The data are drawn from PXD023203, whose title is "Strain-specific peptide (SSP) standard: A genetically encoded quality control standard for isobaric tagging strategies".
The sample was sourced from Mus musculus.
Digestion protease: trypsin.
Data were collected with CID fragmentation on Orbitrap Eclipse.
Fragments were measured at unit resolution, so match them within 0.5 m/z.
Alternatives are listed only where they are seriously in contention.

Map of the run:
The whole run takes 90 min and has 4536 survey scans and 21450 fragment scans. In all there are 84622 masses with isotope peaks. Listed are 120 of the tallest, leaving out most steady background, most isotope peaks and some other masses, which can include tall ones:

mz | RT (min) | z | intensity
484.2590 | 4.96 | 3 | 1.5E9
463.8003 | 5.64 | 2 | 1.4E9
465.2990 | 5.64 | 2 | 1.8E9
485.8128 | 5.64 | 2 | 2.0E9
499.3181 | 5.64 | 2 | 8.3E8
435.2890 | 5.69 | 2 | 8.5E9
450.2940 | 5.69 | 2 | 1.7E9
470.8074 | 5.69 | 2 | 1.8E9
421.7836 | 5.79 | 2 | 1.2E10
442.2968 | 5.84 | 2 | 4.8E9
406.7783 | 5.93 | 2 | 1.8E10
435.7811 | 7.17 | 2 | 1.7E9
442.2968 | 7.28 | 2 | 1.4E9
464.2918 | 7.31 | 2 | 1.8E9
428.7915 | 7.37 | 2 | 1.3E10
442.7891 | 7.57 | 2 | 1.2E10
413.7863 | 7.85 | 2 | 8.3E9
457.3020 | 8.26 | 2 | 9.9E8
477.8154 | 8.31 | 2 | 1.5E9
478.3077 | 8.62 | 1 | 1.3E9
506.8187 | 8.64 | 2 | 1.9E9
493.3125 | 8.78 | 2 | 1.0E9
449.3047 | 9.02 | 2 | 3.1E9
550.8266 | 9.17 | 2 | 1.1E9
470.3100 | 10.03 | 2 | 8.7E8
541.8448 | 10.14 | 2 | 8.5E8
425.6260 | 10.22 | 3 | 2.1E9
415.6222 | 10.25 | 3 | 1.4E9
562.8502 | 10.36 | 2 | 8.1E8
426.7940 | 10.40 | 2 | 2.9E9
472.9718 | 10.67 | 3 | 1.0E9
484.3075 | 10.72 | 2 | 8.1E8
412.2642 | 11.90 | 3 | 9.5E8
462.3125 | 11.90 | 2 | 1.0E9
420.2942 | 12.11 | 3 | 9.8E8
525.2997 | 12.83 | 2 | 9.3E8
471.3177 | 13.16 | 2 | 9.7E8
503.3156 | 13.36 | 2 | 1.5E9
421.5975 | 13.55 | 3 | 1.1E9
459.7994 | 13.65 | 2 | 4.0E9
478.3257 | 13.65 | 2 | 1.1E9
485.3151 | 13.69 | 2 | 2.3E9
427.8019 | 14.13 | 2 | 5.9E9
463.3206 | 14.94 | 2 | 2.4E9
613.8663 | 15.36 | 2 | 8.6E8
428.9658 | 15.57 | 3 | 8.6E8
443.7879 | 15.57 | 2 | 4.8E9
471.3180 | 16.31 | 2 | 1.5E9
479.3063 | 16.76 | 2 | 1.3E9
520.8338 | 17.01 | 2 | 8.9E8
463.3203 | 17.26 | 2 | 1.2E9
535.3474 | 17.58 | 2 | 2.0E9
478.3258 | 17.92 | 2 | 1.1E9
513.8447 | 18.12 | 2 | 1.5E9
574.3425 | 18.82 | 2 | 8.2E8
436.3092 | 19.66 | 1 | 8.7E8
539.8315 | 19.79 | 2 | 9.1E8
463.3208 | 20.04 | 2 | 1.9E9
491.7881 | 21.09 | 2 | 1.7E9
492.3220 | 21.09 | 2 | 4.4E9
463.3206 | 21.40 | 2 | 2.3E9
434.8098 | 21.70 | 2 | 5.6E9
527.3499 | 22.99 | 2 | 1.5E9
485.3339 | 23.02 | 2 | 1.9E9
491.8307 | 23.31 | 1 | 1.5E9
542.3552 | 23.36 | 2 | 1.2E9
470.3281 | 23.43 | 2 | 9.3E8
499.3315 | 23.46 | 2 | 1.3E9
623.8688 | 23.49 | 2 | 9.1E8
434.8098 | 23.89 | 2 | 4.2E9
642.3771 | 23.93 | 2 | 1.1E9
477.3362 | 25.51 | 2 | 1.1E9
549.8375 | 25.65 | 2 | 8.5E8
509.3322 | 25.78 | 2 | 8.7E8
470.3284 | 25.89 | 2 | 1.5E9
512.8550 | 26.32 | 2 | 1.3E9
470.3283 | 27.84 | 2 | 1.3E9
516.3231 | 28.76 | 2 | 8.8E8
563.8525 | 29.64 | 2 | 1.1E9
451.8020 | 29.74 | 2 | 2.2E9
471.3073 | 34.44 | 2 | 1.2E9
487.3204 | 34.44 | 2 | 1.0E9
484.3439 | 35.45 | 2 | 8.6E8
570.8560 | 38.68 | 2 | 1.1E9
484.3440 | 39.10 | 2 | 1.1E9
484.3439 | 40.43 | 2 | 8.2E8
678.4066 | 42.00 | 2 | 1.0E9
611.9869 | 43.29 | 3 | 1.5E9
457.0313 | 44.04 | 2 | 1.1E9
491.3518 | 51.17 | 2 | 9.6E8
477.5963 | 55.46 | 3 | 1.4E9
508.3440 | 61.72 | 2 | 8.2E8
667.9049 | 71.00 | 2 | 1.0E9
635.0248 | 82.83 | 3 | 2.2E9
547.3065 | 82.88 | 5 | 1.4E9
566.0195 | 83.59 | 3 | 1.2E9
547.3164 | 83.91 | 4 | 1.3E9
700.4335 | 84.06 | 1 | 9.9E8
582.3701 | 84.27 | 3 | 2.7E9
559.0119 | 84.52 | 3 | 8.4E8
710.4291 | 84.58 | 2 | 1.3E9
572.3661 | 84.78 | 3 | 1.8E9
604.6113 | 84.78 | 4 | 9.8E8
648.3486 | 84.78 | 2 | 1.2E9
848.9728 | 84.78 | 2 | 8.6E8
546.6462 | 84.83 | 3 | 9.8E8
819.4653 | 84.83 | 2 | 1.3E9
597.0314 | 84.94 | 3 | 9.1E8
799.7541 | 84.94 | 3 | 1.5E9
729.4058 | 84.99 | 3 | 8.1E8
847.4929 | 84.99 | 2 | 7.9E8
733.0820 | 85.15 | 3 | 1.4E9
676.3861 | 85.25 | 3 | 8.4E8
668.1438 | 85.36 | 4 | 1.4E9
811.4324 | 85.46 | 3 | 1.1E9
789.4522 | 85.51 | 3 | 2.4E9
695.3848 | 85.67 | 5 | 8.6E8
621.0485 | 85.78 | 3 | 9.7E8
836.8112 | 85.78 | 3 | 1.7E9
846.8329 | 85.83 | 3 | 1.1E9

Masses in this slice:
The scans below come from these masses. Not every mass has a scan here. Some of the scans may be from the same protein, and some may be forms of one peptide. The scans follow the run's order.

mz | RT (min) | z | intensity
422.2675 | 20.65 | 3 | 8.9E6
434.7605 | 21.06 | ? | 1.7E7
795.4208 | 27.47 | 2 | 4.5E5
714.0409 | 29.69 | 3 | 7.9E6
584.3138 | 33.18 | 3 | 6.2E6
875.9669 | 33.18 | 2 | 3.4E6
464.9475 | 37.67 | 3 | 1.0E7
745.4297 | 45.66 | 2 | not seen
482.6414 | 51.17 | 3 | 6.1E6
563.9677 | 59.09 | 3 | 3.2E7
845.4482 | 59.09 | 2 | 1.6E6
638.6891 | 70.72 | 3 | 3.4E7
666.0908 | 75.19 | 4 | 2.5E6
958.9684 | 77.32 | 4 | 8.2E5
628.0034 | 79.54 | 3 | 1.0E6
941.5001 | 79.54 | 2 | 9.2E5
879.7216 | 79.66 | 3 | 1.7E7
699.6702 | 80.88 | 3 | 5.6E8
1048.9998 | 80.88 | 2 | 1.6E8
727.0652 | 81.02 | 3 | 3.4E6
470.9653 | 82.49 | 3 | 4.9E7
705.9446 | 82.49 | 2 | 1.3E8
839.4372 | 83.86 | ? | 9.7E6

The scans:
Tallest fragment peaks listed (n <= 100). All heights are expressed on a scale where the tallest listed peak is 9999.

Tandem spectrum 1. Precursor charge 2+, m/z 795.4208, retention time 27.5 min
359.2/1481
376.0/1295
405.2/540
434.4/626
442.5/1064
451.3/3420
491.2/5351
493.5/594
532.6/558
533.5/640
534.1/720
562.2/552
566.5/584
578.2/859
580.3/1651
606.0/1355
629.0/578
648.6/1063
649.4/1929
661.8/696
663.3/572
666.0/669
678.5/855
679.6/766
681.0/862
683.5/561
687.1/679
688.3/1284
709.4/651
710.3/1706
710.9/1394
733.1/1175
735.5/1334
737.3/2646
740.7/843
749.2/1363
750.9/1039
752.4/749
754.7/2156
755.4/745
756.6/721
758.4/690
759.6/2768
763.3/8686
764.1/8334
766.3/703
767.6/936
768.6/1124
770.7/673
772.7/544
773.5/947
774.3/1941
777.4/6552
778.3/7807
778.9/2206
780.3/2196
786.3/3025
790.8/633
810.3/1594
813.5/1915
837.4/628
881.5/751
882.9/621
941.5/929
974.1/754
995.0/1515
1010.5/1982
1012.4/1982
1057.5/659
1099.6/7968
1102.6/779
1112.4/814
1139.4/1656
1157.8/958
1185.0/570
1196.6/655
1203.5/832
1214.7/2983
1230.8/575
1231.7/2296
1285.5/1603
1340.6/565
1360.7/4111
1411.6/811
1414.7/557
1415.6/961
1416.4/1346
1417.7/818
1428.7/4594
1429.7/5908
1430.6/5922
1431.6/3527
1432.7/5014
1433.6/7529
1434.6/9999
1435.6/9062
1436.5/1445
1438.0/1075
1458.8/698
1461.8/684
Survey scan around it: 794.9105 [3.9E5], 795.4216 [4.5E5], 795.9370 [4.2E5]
Ions assigned: 1099.6 y7 | 491.2 b2 | 451.3 y1 | 786.3 prec-18^2+ | 1214.7 y8 | 780.3 b5 | 1010.5 b7 | 1012.4 y6 | 649.4 b4 | 1139.4 b8 | 580.3 y2 | 810.3 y4 | 376.0 b1 | 941.5 y5 | 578.2 b3 | 881.5 b6 | 752.4 a5 | 1196.6 y8-18 | 709.4 y3 | 434.4 y1-17 | 562.2 y2-18
Possible sequences: {"[TMTpro]-ADSAMTEEK[TMTpro]": "99%"}
Protein: Solute carrier family 2, facilitated glucose transporter member 9 (Slc2a9, Q3T9X0)

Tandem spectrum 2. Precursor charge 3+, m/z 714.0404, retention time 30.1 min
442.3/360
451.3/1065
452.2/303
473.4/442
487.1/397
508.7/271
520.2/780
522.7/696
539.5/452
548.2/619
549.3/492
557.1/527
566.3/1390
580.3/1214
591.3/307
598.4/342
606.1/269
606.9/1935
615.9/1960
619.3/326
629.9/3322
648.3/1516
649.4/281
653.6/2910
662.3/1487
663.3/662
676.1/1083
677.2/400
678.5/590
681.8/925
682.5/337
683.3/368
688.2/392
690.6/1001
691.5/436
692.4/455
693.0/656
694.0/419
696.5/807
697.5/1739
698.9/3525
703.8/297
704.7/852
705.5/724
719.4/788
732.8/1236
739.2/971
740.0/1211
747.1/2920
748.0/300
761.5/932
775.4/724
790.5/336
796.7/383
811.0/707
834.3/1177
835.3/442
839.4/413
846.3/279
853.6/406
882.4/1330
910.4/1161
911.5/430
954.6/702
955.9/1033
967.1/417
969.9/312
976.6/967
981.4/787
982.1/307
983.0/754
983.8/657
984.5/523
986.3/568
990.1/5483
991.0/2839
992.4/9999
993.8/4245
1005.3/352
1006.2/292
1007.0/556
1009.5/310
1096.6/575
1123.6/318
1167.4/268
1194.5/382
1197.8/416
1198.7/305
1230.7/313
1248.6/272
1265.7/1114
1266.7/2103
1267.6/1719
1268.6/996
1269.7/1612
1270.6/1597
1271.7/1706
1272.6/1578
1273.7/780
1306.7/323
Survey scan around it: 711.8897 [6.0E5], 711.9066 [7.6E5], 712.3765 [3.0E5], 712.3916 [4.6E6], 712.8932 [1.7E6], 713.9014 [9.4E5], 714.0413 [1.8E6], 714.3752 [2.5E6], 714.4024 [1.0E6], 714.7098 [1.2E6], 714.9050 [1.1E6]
Ions assigned: no ion series assigned
Possible sequences: no confident match

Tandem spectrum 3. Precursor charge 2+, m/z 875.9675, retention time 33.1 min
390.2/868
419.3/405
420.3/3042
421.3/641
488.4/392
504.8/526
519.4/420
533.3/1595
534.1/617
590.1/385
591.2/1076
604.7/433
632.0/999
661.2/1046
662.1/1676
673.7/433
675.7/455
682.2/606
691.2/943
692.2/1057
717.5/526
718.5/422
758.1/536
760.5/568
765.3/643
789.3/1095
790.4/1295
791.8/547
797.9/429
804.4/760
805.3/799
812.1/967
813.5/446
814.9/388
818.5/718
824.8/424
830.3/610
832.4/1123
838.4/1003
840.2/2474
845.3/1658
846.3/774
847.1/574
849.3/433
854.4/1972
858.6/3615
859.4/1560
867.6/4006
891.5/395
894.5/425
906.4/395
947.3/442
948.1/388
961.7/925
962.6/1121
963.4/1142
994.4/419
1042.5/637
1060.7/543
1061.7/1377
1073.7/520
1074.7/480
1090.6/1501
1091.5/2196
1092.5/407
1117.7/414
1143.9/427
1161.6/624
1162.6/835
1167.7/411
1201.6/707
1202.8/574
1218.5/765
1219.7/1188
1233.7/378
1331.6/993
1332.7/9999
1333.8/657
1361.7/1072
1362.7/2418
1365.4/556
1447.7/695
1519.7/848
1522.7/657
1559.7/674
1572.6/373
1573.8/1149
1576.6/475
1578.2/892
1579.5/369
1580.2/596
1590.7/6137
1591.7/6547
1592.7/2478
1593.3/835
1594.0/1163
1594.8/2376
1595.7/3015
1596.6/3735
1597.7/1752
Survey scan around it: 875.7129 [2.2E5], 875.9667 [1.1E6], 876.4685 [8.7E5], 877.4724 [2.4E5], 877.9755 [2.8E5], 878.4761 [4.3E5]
Ions assigned: 420.3 b1 | 533.3 b2 | 1090.6 y10 | 962.6 y9 | 789.3 b4 | 1361.7 b10 | 661.2 b3 | 1331.6 y12 | 691.2 y6 | 390.2 y3 | 1218.5 y11 | 804.4 y7 | 818.5 a5 | 1201.6 y11-17 | 421.3 b1 isotope | 1042.5 b7-18 | 1161.6 b8 | 534.1 b2 isotope | 1202.8 y11-17 isotope | 1060.7 b7 | 519.4 y4
Possible sequences: {"[TMTpro]-DLQQGTLTAESQR": "99%"}
Protein: 2-oxo-4-hydroxy-4-carboxy-5-ureidoimidazoline decarboxylase (Urad, Q283N4)

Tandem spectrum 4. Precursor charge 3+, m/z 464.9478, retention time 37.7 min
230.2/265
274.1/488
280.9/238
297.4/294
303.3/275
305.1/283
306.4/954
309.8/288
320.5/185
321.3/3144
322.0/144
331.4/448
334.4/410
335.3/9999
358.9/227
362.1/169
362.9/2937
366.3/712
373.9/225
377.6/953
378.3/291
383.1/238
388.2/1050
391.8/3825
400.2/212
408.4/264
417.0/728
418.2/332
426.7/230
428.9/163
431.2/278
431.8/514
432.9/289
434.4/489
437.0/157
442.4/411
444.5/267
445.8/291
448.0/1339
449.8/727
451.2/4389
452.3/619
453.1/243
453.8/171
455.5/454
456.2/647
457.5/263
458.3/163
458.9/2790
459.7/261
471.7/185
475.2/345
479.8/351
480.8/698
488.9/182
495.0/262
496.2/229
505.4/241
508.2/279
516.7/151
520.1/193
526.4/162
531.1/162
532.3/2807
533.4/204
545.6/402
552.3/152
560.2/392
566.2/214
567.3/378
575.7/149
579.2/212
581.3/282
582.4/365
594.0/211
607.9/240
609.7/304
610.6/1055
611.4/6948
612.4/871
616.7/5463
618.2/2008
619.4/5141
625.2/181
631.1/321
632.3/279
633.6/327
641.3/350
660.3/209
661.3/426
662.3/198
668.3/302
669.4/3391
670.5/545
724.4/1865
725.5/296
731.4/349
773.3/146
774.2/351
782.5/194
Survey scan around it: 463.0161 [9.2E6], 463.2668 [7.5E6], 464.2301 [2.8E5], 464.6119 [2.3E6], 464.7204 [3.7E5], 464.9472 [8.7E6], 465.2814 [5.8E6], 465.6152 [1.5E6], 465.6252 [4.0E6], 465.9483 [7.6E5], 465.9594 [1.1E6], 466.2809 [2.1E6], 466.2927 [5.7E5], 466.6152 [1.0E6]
Ions assigned: 335.3 b4^2+ | 611.4 y2 | 451.2 y1 | 391.8 b5^2+ | 669.4 b4 | 362.9 y3^2+ | 532.3 b3 | 458.9 prec-18^3+ | 724.4 y3 | 306.4 y2^2+ | 612.4 y2 isotope | 452.3 y1 isotope | 670.5 b4 isotope | 475.2 b2 | 725.5 y3 isotope | 533.4 b3 isotope | 782.5 b5
Possible sequences: {"[TMTpro]-GIGHLC[Carbamidomethyl]K[TMTpro]": "85%"}

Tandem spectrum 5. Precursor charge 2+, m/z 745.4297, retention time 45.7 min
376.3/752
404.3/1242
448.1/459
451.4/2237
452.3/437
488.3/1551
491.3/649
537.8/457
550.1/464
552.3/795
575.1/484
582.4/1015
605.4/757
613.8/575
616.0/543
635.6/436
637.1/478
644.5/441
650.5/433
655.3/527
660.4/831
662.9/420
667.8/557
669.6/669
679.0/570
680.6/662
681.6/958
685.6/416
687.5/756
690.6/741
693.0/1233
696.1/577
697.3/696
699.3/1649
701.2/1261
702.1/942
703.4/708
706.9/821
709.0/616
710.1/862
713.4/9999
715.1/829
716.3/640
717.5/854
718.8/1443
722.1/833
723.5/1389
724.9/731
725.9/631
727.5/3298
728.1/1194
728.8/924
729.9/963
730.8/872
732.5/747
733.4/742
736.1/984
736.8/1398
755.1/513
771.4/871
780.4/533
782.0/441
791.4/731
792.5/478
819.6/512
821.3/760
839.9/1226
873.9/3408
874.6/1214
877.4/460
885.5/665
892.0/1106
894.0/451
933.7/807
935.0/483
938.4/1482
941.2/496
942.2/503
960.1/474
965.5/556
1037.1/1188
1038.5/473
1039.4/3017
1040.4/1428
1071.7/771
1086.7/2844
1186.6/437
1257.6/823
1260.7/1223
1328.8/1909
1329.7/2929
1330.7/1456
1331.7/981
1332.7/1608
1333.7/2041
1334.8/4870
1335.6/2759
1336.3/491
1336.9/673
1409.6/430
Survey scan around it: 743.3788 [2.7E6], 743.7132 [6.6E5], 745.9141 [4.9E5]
Ions assigned: 1039.4 b7 | 1086.7 y7 | 451.4 y1 | 699.3 y3 | 938.4 b6 | 1040.4 b7 isotope | 404.3 b1 | 552.3 y2 | 605.4 b3 | 376.3 a1 | 791.4 b5 | 885.5 y5 | 491.3 b2 | 792.5 b5 isotope | 452.3 y1 isotope
Possible sequences: {"[TMTpro]-VSNGEFTK[TMTpro]": "90%"}
Protein: Sterol-C5-desaturase (Fungal ERG3, delta-5-desaturase) homolog (S. cerevisae) (Sc5d, Q8R1S3)

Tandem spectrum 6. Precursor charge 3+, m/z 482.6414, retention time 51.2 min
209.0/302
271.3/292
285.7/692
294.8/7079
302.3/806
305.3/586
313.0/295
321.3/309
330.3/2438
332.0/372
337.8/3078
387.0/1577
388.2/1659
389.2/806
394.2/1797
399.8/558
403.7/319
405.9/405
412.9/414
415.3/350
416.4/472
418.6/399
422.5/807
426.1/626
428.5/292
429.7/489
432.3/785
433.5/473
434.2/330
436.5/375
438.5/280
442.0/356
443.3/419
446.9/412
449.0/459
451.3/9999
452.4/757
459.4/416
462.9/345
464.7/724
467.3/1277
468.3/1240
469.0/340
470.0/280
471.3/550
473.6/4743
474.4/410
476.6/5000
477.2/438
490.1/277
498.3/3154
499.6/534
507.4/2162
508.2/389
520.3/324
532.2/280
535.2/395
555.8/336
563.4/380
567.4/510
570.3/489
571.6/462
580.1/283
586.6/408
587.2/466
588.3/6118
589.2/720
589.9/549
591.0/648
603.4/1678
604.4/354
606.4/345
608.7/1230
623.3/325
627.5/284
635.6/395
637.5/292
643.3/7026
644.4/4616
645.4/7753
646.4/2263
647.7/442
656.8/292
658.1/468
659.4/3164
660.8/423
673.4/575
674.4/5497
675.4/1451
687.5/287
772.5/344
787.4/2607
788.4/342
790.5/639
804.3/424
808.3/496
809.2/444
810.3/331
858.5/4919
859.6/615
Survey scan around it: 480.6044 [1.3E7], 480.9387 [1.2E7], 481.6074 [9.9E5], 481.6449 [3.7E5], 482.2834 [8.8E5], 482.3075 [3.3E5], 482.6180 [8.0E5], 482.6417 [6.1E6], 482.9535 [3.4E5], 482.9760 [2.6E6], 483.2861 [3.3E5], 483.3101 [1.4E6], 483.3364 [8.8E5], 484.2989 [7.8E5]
Ions assigned: 451.3 y1 | 294.8 y2^2+ | 588.3 y2 | 674.4 b3 | 476.6 prec-18^3+ | 858.5 b5 | 659.4 y3 | 498.3 b6^2+ | 787.4 b4 | 330.3 y3^2+ | 507.4 y6^2+ | 394.2 b4^2+ | 387.0 y4^2+ | 675.4 b3 isotope | 452.4 y1 isotope | 589.2 y2 isotope | 859.6 b5 isotope | 772.5 y4 | 788.4 b4 isotope
Possible sequences: {"[TMTpro]-QLQLAHK[TMTpro]": "65%", "[TMTpro]-QLQLHAK[TMTpro]": "10%"}
The order of two neighbouring residues is in doubt.

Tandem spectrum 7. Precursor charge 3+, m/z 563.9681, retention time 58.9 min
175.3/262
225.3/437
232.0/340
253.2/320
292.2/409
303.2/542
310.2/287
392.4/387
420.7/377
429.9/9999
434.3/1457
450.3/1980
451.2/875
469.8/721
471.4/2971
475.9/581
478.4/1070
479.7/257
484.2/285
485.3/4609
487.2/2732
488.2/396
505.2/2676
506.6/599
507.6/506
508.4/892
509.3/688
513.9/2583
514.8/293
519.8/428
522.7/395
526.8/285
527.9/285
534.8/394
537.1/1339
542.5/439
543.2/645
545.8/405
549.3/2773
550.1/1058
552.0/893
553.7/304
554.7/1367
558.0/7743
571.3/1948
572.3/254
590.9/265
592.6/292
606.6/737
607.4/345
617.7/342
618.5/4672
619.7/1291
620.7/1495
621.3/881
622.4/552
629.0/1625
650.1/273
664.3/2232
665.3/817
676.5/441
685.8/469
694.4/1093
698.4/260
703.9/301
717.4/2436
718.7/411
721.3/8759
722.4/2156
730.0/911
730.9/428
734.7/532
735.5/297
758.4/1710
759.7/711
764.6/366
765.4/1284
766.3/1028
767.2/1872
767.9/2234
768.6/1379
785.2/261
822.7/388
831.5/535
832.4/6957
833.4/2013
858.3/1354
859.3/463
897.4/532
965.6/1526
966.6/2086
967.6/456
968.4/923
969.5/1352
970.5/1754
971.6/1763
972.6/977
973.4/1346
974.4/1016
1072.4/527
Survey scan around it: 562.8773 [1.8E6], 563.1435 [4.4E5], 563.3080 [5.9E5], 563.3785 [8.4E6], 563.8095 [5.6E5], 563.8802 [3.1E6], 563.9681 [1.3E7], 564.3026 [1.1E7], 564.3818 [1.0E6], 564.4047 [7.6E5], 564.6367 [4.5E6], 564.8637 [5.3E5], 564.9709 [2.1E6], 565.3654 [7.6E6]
Ions assigned: 429.9 y8^2+ | 721.3 y7 | 558.0 prec-18^3+ | 832.4 b5 | 618.5 b3 | 485.3 b6^2+ | 549.3 y5 | 487.2 y9^2+ or b2-18 | 505.2 b2 | 513.9 b7^2+ | 717.4 b4 | 664.3 y6 | 722.4 y7 isotope | 833.4 b5 isotope | 450.3 y4 | 571.3 b8^2+ | 758.4 b12^2+ | 629.0 y12^2+ | 620.7 b9^2+ | 434.3 b1 | 858.3 y8 | 969.5 b6 | 973.4 y9 | 694.4 b10^2+ | 550.1 y5 isotope | 974.4 y9 isotope | 730.0 b11^2+ | 665.3 y6 isotope | 303.2 y3 | 1072.4 y10 | 859.3 y8 isotope | 232.0 y2
Possible sequences: {"[TMTpro]-EALVDHGDVFAGR": "99%"}
Protein: Cytochrome P450 2C54 (Cyp2c54, Q6XVG2)

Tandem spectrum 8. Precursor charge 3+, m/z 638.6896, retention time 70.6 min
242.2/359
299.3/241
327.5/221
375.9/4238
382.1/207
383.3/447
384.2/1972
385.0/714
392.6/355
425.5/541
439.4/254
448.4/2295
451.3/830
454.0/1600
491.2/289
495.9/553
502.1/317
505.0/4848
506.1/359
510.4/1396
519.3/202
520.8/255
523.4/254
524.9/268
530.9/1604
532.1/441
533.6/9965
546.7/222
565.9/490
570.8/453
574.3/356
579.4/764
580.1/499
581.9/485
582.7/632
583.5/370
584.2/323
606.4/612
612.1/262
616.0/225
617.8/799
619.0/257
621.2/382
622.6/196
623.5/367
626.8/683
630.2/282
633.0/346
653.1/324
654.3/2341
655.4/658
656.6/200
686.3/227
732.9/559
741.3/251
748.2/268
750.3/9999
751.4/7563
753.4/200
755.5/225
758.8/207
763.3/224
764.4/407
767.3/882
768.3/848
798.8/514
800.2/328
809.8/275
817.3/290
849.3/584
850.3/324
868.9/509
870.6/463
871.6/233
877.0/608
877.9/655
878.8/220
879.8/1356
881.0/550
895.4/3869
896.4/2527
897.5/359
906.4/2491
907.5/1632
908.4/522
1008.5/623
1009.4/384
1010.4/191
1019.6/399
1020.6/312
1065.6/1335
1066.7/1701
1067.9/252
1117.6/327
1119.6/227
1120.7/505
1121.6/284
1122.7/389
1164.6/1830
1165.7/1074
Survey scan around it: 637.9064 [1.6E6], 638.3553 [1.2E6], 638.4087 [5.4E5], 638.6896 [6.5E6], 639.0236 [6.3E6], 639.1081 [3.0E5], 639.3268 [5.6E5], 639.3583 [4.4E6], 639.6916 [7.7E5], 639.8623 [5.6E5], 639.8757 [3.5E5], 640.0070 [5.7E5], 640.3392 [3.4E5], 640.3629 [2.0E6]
Ions assigned: 750.3 y7 | 533.6 b7^2+ | 505.0 b6^2+ | 375.9 y7^2+ | 895.4 b5 | 896.4 b5 isotope | 906.4 y9 | 654.3 b3 | 448.4 b5^2+ | 384.2 b4^2+ | 1164.6 b8 | 907.5 y9 isotope | 454.0 y9^2+ or y4 | 510.4 y10^2+ | 1065.6 b7 | 1165.7 b8 isotope | 767.3 b4 | 655.4 b3 isotope | 1008.5 b6 | 849.3 y8 | 1019.6 y10 | 1009.4 b6 isotope | 850.3 y8 isotope | 1020.6 y10 isotope | 491.2 b2
Possible sequences: {"[TMTpro]-EGYLQIGVPAQAAHR": "99%"}
Protein: Liver carboxylesterase 1 (Ces1, Q8VCC2)

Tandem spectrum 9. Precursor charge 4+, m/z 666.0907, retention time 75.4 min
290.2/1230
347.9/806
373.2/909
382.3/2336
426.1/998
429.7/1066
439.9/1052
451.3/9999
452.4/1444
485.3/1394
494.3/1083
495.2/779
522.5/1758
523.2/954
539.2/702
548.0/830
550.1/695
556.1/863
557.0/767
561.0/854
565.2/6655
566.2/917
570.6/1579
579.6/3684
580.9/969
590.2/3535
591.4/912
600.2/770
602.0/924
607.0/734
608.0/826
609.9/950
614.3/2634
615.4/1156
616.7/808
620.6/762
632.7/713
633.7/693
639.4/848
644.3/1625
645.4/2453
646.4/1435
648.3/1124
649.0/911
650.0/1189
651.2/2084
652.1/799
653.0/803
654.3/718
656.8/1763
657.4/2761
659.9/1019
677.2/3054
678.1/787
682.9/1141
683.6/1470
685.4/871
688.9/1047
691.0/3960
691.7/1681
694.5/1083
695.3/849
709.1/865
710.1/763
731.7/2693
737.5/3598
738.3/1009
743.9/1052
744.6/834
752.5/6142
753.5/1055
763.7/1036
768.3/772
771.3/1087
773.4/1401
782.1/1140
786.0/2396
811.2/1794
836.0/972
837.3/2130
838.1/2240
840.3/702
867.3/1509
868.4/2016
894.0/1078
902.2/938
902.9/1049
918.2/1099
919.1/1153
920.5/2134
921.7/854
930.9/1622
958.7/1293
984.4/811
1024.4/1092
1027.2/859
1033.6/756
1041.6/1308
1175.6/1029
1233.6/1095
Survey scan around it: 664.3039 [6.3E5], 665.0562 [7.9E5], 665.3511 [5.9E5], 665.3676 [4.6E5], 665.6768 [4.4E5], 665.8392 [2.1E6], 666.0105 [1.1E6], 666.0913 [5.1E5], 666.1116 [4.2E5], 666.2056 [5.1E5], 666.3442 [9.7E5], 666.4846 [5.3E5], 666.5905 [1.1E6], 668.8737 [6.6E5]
Ions assigned: 451.3 y1 | 752.5 y9^2+ | 691.0 y15^3+ | 579.6 b9^2+ or y2 | 590.2 b3 | 837.3 y11^2+ | 452.4 y1 isotope | 1041.6 b16^2+ | 694.5 y3 | 591.4 b3 isotope
Possible sequences: {"[TMTpro]-NGNPNGEGLPHWPEYDQK[TMTpro] with an M+1 precursor": "98%"}
Protein: Liver carboxylesterase 1 (Ces1, Q8VCC2)

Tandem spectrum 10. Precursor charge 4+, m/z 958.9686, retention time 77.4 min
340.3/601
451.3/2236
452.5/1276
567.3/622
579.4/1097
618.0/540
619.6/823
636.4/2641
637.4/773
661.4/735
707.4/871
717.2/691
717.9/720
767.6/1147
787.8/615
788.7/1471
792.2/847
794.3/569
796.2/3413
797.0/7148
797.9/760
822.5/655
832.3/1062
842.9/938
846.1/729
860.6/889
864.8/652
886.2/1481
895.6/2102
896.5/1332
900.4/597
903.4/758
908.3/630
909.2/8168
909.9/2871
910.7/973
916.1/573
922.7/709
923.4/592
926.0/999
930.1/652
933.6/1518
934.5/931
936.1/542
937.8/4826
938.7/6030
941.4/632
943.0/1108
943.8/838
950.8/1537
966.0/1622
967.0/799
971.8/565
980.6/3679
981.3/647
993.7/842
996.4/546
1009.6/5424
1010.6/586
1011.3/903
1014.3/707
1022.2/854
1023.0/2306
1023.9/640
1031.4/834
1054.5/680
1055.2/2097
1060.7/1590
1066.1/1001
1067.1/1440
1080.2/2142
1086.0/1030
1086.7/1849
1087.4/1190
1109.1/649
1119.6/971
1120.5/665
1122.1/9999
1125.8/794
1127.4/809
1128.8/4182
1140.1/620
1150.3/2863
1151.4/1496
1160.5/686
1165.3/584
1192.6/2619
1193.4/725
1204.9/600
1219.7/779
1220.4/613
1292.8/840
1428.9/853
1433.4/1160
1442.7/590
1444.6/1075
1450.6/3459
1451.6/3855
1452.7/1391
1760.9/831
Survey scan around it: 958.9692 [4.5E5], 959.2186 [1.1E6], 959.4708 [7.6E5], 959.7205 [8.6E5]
Ions assigned: 909.2 y15^2+ | 937.8 y16^2+ | 1451.6 b11 isotope | 980.6 b16^2+ | 1450.6 b11 | 796.2 y12^2+ | 1150.3 b21^2+ | 636.4 y3 | 1192.6 y21^2+ | 1023.0 y18^2+ | 451.3 y1 | 966.0 y17^2+ | 579.4 y2 | 1086.0 b19^2+ | 1119.6 b8 | 860.6 y14^2+ | 707.4 y4 | 637.4 y3 isotope | 1120.5 b8 isotope | 822.5 b5 | 923.4 a6
Possible sequences: {"[TMTpro]-EETGTEPADSEPLELGGPGAGPEQEEQSAGQK[TMTpro]": "99%"}
Protein: Hypoxia up-regulated protein 1 (Hyou1, Q9JKR6)

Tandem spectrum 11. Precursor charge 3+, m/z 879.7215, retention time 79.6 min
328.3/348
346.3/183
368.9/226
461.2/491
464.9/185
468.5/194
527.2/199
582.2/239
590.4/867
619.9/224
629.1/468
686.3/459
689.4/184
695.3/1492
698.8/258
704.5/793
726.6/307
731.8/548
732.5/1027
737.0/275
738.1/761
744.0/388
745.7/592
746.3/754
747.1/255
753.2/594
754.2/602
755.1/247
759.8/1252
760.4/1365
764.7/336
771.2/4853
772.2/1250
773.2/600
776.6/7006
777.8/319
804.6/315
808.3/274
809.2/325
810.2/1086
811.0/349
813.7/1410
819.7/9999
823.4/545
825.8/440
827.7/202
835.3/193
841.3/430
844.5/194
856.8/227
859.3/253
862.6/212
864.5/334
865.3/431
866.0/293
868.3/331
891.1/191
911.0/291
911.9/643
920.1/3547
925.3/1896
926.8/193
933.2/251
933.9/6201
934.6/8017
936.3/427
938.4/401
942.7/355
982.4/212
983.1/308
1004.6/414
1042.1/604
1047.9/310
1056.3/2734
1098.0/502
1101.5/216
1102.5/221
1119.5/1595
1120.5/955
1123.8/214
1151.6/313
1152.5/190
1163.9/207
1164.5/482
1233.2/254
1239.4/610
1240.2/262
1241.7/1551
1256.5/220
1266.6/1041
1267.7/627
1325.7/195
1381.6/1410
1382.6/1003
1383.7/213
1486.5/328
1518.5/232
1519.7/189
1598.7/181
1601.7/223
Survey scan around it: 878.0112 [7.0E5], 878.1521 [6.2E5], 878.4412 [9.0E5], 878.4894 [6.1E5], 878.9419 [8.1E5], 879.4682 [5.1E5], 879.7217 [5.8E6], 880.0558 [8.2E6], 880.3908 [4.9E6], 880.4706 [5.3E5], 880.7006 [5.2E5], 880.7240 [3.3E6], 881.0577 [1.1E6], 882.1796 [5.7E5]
Ions assigned: 819.7 b18^3+ | 776.6 b17^3+ | 933.9 b13^2+ | 771.2 y6 | 1056.3 b15^2+ | 925.3 b13-18^2+ or b13-17^2+ | 1119.5 y9 | 1381.6 b9 | 759.8 b10^2+ | 772.2 y6 isotope | 1266.6 b8 | 1382.6 b9 isotope | 1120.5 y9 isotope | 1267.7 b8 isotope | 841.3 b5 | 1004.6 b6 | 744.0 y12^2+ | 1486.5 y12 | 1151.6 b7 | 1256.5 y10 | 527.2 y4 | 1152.5 b7 isotope
Possible sequences: {"[TMTpro]-YNTASYFDDHPNHPFTDEY": "99%"}
Protein: 3-alpha-hydroxysteroid dehydrogenase type 1 (Akr1c14, Q91WT7)

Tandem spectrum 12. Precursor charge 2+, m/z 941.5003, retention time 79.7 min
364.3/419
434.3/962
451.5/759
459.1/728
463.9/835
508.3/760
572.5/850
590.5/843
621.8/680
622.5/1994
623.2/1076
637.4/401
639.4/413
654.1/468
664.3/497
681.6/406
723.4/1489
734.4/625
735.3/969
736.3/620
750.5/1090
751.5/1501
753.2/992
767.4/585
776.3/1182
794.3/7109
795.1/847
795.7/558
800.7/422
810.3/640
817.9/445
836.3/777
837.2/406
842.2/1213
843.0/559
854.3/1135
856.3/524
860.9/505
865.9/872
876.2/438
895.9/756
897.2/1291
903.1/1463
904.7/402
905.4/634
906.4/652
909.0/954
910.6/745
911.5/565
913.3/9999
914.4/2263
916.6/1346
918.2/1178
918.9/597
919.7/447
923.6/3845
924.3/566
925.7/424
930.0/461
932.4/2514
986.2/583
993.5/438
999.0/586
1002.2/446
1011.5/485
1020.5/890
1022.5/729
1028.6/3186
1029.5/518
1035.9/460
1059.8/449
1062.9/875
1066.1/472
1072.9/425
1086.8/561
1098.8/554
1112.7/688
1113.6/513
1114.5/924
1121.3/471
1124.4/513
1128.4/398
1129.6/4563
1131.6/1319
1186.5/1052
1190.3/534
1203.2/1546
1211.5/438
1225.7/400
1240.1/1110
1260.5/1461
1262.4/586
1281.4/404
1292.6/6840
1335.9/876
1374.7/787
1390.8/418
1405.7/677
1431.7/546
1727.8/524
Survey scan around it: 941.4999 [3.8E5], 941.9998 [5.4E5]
Ions assigned: 1292.6 y8 | 1129.6 y7 | 1028.6 y6 | 932.4 prec-18^2+ | 622.5 y3 | 751.5 y4 | 1260.5 b10 | 1131.6 b9 | 854.3 b7 | 735.3 b6-18 | 434.3 y1-17 | 1114.5 b9-17 | 572.5 b5-18 | 590.5 b5 | 1374.7 b11 | 508.3 y2 | 451.5 y1 | 459.1 b4-18 | 1405.7 y9 | 734.4 y4-17 | 1431.7 b12 | 1029.5 y6 isotope | 1011.5 y6-17 | 364.3 b3
Possible sequences: {"YVTLIYTNYENGK[TMTpro]": "99%"}
Protein: Glutathione S-transferase P 1 (Gstp1, P19157)

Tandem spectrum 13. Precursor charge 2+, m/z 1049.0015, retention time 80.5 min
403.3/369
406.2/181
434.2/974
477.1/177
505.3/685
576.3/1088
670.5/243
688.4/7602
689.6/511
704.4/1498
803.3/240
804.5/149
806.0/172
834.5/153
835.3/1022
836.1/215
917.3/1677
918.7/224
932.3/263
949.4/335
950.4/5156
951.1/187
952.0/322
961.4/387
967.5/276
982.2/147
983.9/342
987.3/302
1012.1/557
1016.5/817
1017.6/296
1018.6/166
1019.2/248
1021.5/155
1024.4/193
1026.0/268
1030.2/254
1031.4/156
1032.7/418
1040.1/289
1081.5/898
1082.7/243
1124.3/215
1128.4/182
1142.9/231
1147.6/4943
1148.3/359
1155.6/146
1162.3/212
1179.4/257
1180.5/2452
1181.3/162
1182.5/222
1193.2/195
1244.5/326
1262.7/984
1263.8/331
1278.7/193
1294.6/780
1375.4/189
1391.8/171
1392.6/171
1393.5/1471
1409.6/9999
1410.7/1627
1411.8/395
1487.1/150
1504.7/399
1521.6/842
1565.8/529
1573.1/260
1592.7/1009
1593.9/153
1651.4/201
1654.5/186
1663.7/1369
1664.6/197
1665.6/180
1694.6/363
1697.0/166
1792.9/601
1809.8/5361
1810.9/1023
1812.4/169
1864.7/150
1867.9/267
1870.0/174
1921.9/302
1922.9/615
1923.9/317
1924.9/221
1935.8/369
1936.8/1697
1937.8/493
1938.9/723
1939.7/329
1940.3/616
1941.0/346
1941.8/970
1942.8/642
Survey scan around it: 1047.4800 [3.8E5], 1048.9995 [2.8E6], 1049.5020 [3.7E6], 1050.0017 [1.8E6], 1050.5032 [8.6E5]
Ions assigned: 1409.6 b10 | 688.4 y6 | 1809.8 b14 | 950.4 b6 | 1147.6 y10 | 1180.5 b8 | 917.3 y8 | 1410.7 b10 isotope | 704.4 b4 | 1393.5 y12 | 1663.7 y15 | 576.3 b3 | 1810.9 b14 isotope | 835.3 b5 | 1592.7 y14 | 1262.7 y11 | 434.2 b1 | 1081.5 b7 | 1521.6 y13 | 1016.5 y9 | 1294.6 b9 | 505.3 b2 | 1922.9 b15 | 1792.9 b14-17 | 1565.8 b12 | 689.6 y6 isotope | 1504.7 y13-17 | 403.3 y3 | 1263.8 y11 isotope | 1244.5 y11-18 | 1923.9 b15 isotope | 1017.6 y9 isotope | 1040.1 prec-18^2+ | 932.3 b6-18 | 803.3 y7 | 836.1 b5 isotope | 1664.6 y15 isotope | 406.2 a1 | 1392.6 b10-17 | 804.5 y7 isotope
Possible sequences: {"[TMTpro]-EAAQMDMVNDGVEDLR": "99%"}
Protein: Glutathione S-transferase P 1 (Gstp1, P19157)

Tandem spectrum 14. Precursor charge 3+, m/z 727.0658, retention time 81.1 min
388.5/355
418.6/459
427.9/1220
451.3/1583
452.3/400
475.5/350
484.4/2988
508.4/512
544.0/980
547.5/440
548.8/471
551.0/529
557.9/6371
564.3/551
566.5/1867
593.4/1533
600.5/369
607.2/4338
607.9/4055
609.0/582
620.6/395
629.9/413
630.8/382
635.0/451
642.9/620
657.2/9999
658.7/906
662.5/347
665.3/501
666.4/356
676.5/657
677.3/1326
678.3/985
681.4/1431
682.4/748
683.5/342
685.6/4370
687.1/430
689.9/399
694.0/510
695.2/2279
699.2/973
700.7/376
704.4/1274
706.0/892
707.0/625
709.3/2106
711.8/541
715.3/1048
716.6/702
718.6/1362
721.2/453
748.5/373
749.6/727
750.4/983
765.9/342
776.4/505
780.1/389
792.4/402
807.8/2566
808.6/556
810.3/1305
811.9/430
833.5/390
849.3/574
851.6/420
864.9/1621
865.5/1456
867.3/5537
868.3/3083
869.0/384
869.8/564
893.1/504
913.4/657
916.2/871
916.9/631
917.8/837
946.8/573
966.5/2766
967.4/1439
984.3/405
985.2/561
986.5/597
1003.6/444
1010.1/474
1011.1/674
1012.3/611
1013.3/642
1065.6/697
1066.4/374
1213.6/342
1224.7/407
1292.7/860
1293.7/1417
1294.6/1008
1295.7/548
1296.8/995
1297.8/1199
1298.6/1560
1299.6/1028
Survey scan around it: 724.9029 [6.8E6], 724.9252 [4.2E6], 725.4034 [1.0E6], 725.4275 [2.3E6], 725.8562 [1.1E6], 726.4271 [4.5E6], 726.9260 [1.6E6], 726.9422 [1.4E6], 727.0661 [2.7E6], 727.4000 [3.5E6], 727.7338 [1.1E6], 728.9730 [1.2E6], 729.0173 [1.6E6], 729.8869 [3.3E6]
Ions assigned: 657.2 b9^2+ | 557.9 b7^2+ | 867.3 y5 | 685.6 b10^2+ | 607.2 y8^2+ or b8^2+ | 868.3 y5 isotope | 484.4 b6^2+ | 966.5 y6 | 807.8 b12^2+ | 566.5 y2 | 864.9 b13^2+ | 451.3 y1 | 681.4 y3 | 810.3 y4 | 427.9 b5^2+ | 682.4 y3 isotope | 1065.6 y7 | 792.4 y4-18 | 452.3 y1 isotope | 1066.4 y7 isotope | 1213.6 b8
Possible sequences: {"[TMTpro]-AHGHFLFVVGEDDK[TMTpro]": "99%"}
Protein: Bile acid-CoA:amino acid N-acyltransferase (Baat, Q91X34)

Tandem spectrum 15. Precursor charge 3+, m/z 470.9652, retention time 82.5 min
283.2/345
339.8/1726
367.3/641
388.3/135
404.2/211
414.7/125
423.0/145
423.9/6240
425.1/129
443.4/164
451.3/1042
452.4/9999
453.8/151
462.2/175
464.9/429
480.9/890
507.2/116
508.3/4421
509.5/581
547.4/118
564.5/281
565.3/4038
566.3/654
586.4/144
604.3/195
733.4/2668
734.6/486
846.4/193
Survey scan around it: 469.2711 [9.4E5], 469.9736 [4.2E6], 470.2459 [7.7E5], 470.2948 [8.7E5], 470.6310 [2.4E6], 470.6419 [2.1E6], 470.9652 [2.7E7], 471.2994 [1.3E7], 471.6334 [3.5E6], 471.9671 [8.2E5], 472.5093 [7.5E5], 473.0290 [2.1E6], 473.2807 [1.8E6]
Ions assigned: 452.4 b6^2+ | 423.9 b5^2+ | 508.3 y2 | 565.3 y3 | 733.4 b4 | 339.8 y4^2+ | 451.3 y1 | 480.9 b7^2+ | 566.3 y3 isotope | 367.3 b4^2+ | 509.5 y2 isotope | 734.6 b4 isotope | 464.9 prec-18^3+ | 283.2 y3^2+ | 604.3 b3
Possible sequences: {"[TMTpro]-VSLELGGK[TMTpro]": "99%"}
Protein: Cytosolic 10-formyltetrahydrofolate dehydrogenase (Aldh1l1, Q8R0Y6) (or a close relative)

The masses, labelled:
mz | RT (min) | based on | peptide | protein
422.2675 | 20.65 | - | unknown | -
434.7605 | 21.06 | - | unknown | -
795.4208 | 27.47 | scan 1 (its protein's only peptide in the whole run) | [TMTpro]-ADSAMTEEK[TMTpro] | Slc2a9 (rests on one peptide)
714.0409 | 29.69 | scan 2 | unknown | -
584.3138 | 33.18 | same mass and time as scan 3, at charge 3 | [TMTpro]-DLQQGTLTAESQR | Urad
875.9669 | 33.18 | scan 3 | [TMTpro]-DLQQGTLTAESQR | Urad
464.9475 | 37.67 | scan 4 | [TMTpro]-GIGHLC[Carbamidomethyl]K[TMTpro] | -
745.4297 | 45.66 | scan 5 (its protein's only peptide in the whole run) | [TMTpro]-VSNGEFTK[TMTpro] | Sc5d (rests on one peptide)
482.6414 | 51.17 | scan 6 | [TMTpro]-QLQLAHK[TMTpro] (uncertain) | -
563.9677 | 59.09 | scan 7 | [TMTpro]-EALVDHGDVFAGR | Cyp2c54
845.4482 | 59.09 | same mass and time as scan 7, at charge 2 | [TMTpro]-EALVDHGDVFAGR | Cyp2c54
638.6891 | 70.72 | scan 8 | [TMTpro]-EGYLQIGVPAQAAHR | Ces1
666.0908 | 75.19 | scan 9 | [TMTpro]-NGNPNGEGLPHWPEYDQK[TMTpro] with an M+1 precursor | Ces1
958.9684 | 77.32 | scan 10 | [TMTpro]-EETGTEPADSEPLELGGPGAGPEQEEQSAGQK[TMTpro] | Hyou1
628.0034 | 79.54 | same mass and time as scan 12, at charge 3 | YVTLIYTNYENGK[TMTpro] | Gstp1
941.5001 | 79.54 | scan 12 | YVTLIYTNYENGK[TMTpro] | Gstp1
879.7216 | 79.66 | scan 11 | [TMTpro]-YNTASYFDDHPNHPFTDEY | Akr1c14
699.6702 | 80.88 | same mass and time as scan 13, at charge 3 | [TMTpro]-EAAQMDMVNDGVEDLR | Gstp1
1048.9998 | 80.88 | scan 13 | [TMTpro]-EAAQMDMVNDGVEDLR | Gstp1
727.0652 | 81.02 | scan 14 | [TMTpro]-AHGHFLFVVGEDDK[TMTpro] | Baat
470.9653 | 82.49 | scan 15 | [TMTpro]-VSLELGGK[TMTpro] | Aldh1l1 (or a close relative)
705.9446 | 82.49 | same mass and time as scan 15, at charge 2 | [TMTpro]-VSLELGGK[TMTpro] | Aldh1l1 (or a close relative)
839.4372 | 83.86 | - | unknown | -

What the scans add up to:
- Scans 8 and 9: 2 peptides of Liver carboxylesterase 1 (Ces1, Q8VCC2). These scans cover residues 504-536 of its 565 residues.
- Scans 12 and 13: 2 peptides of Glutathione S-transferase P 1 (Gstp1, P19157). These scans cover residues 86-101 and 104-116 of its 210 residues.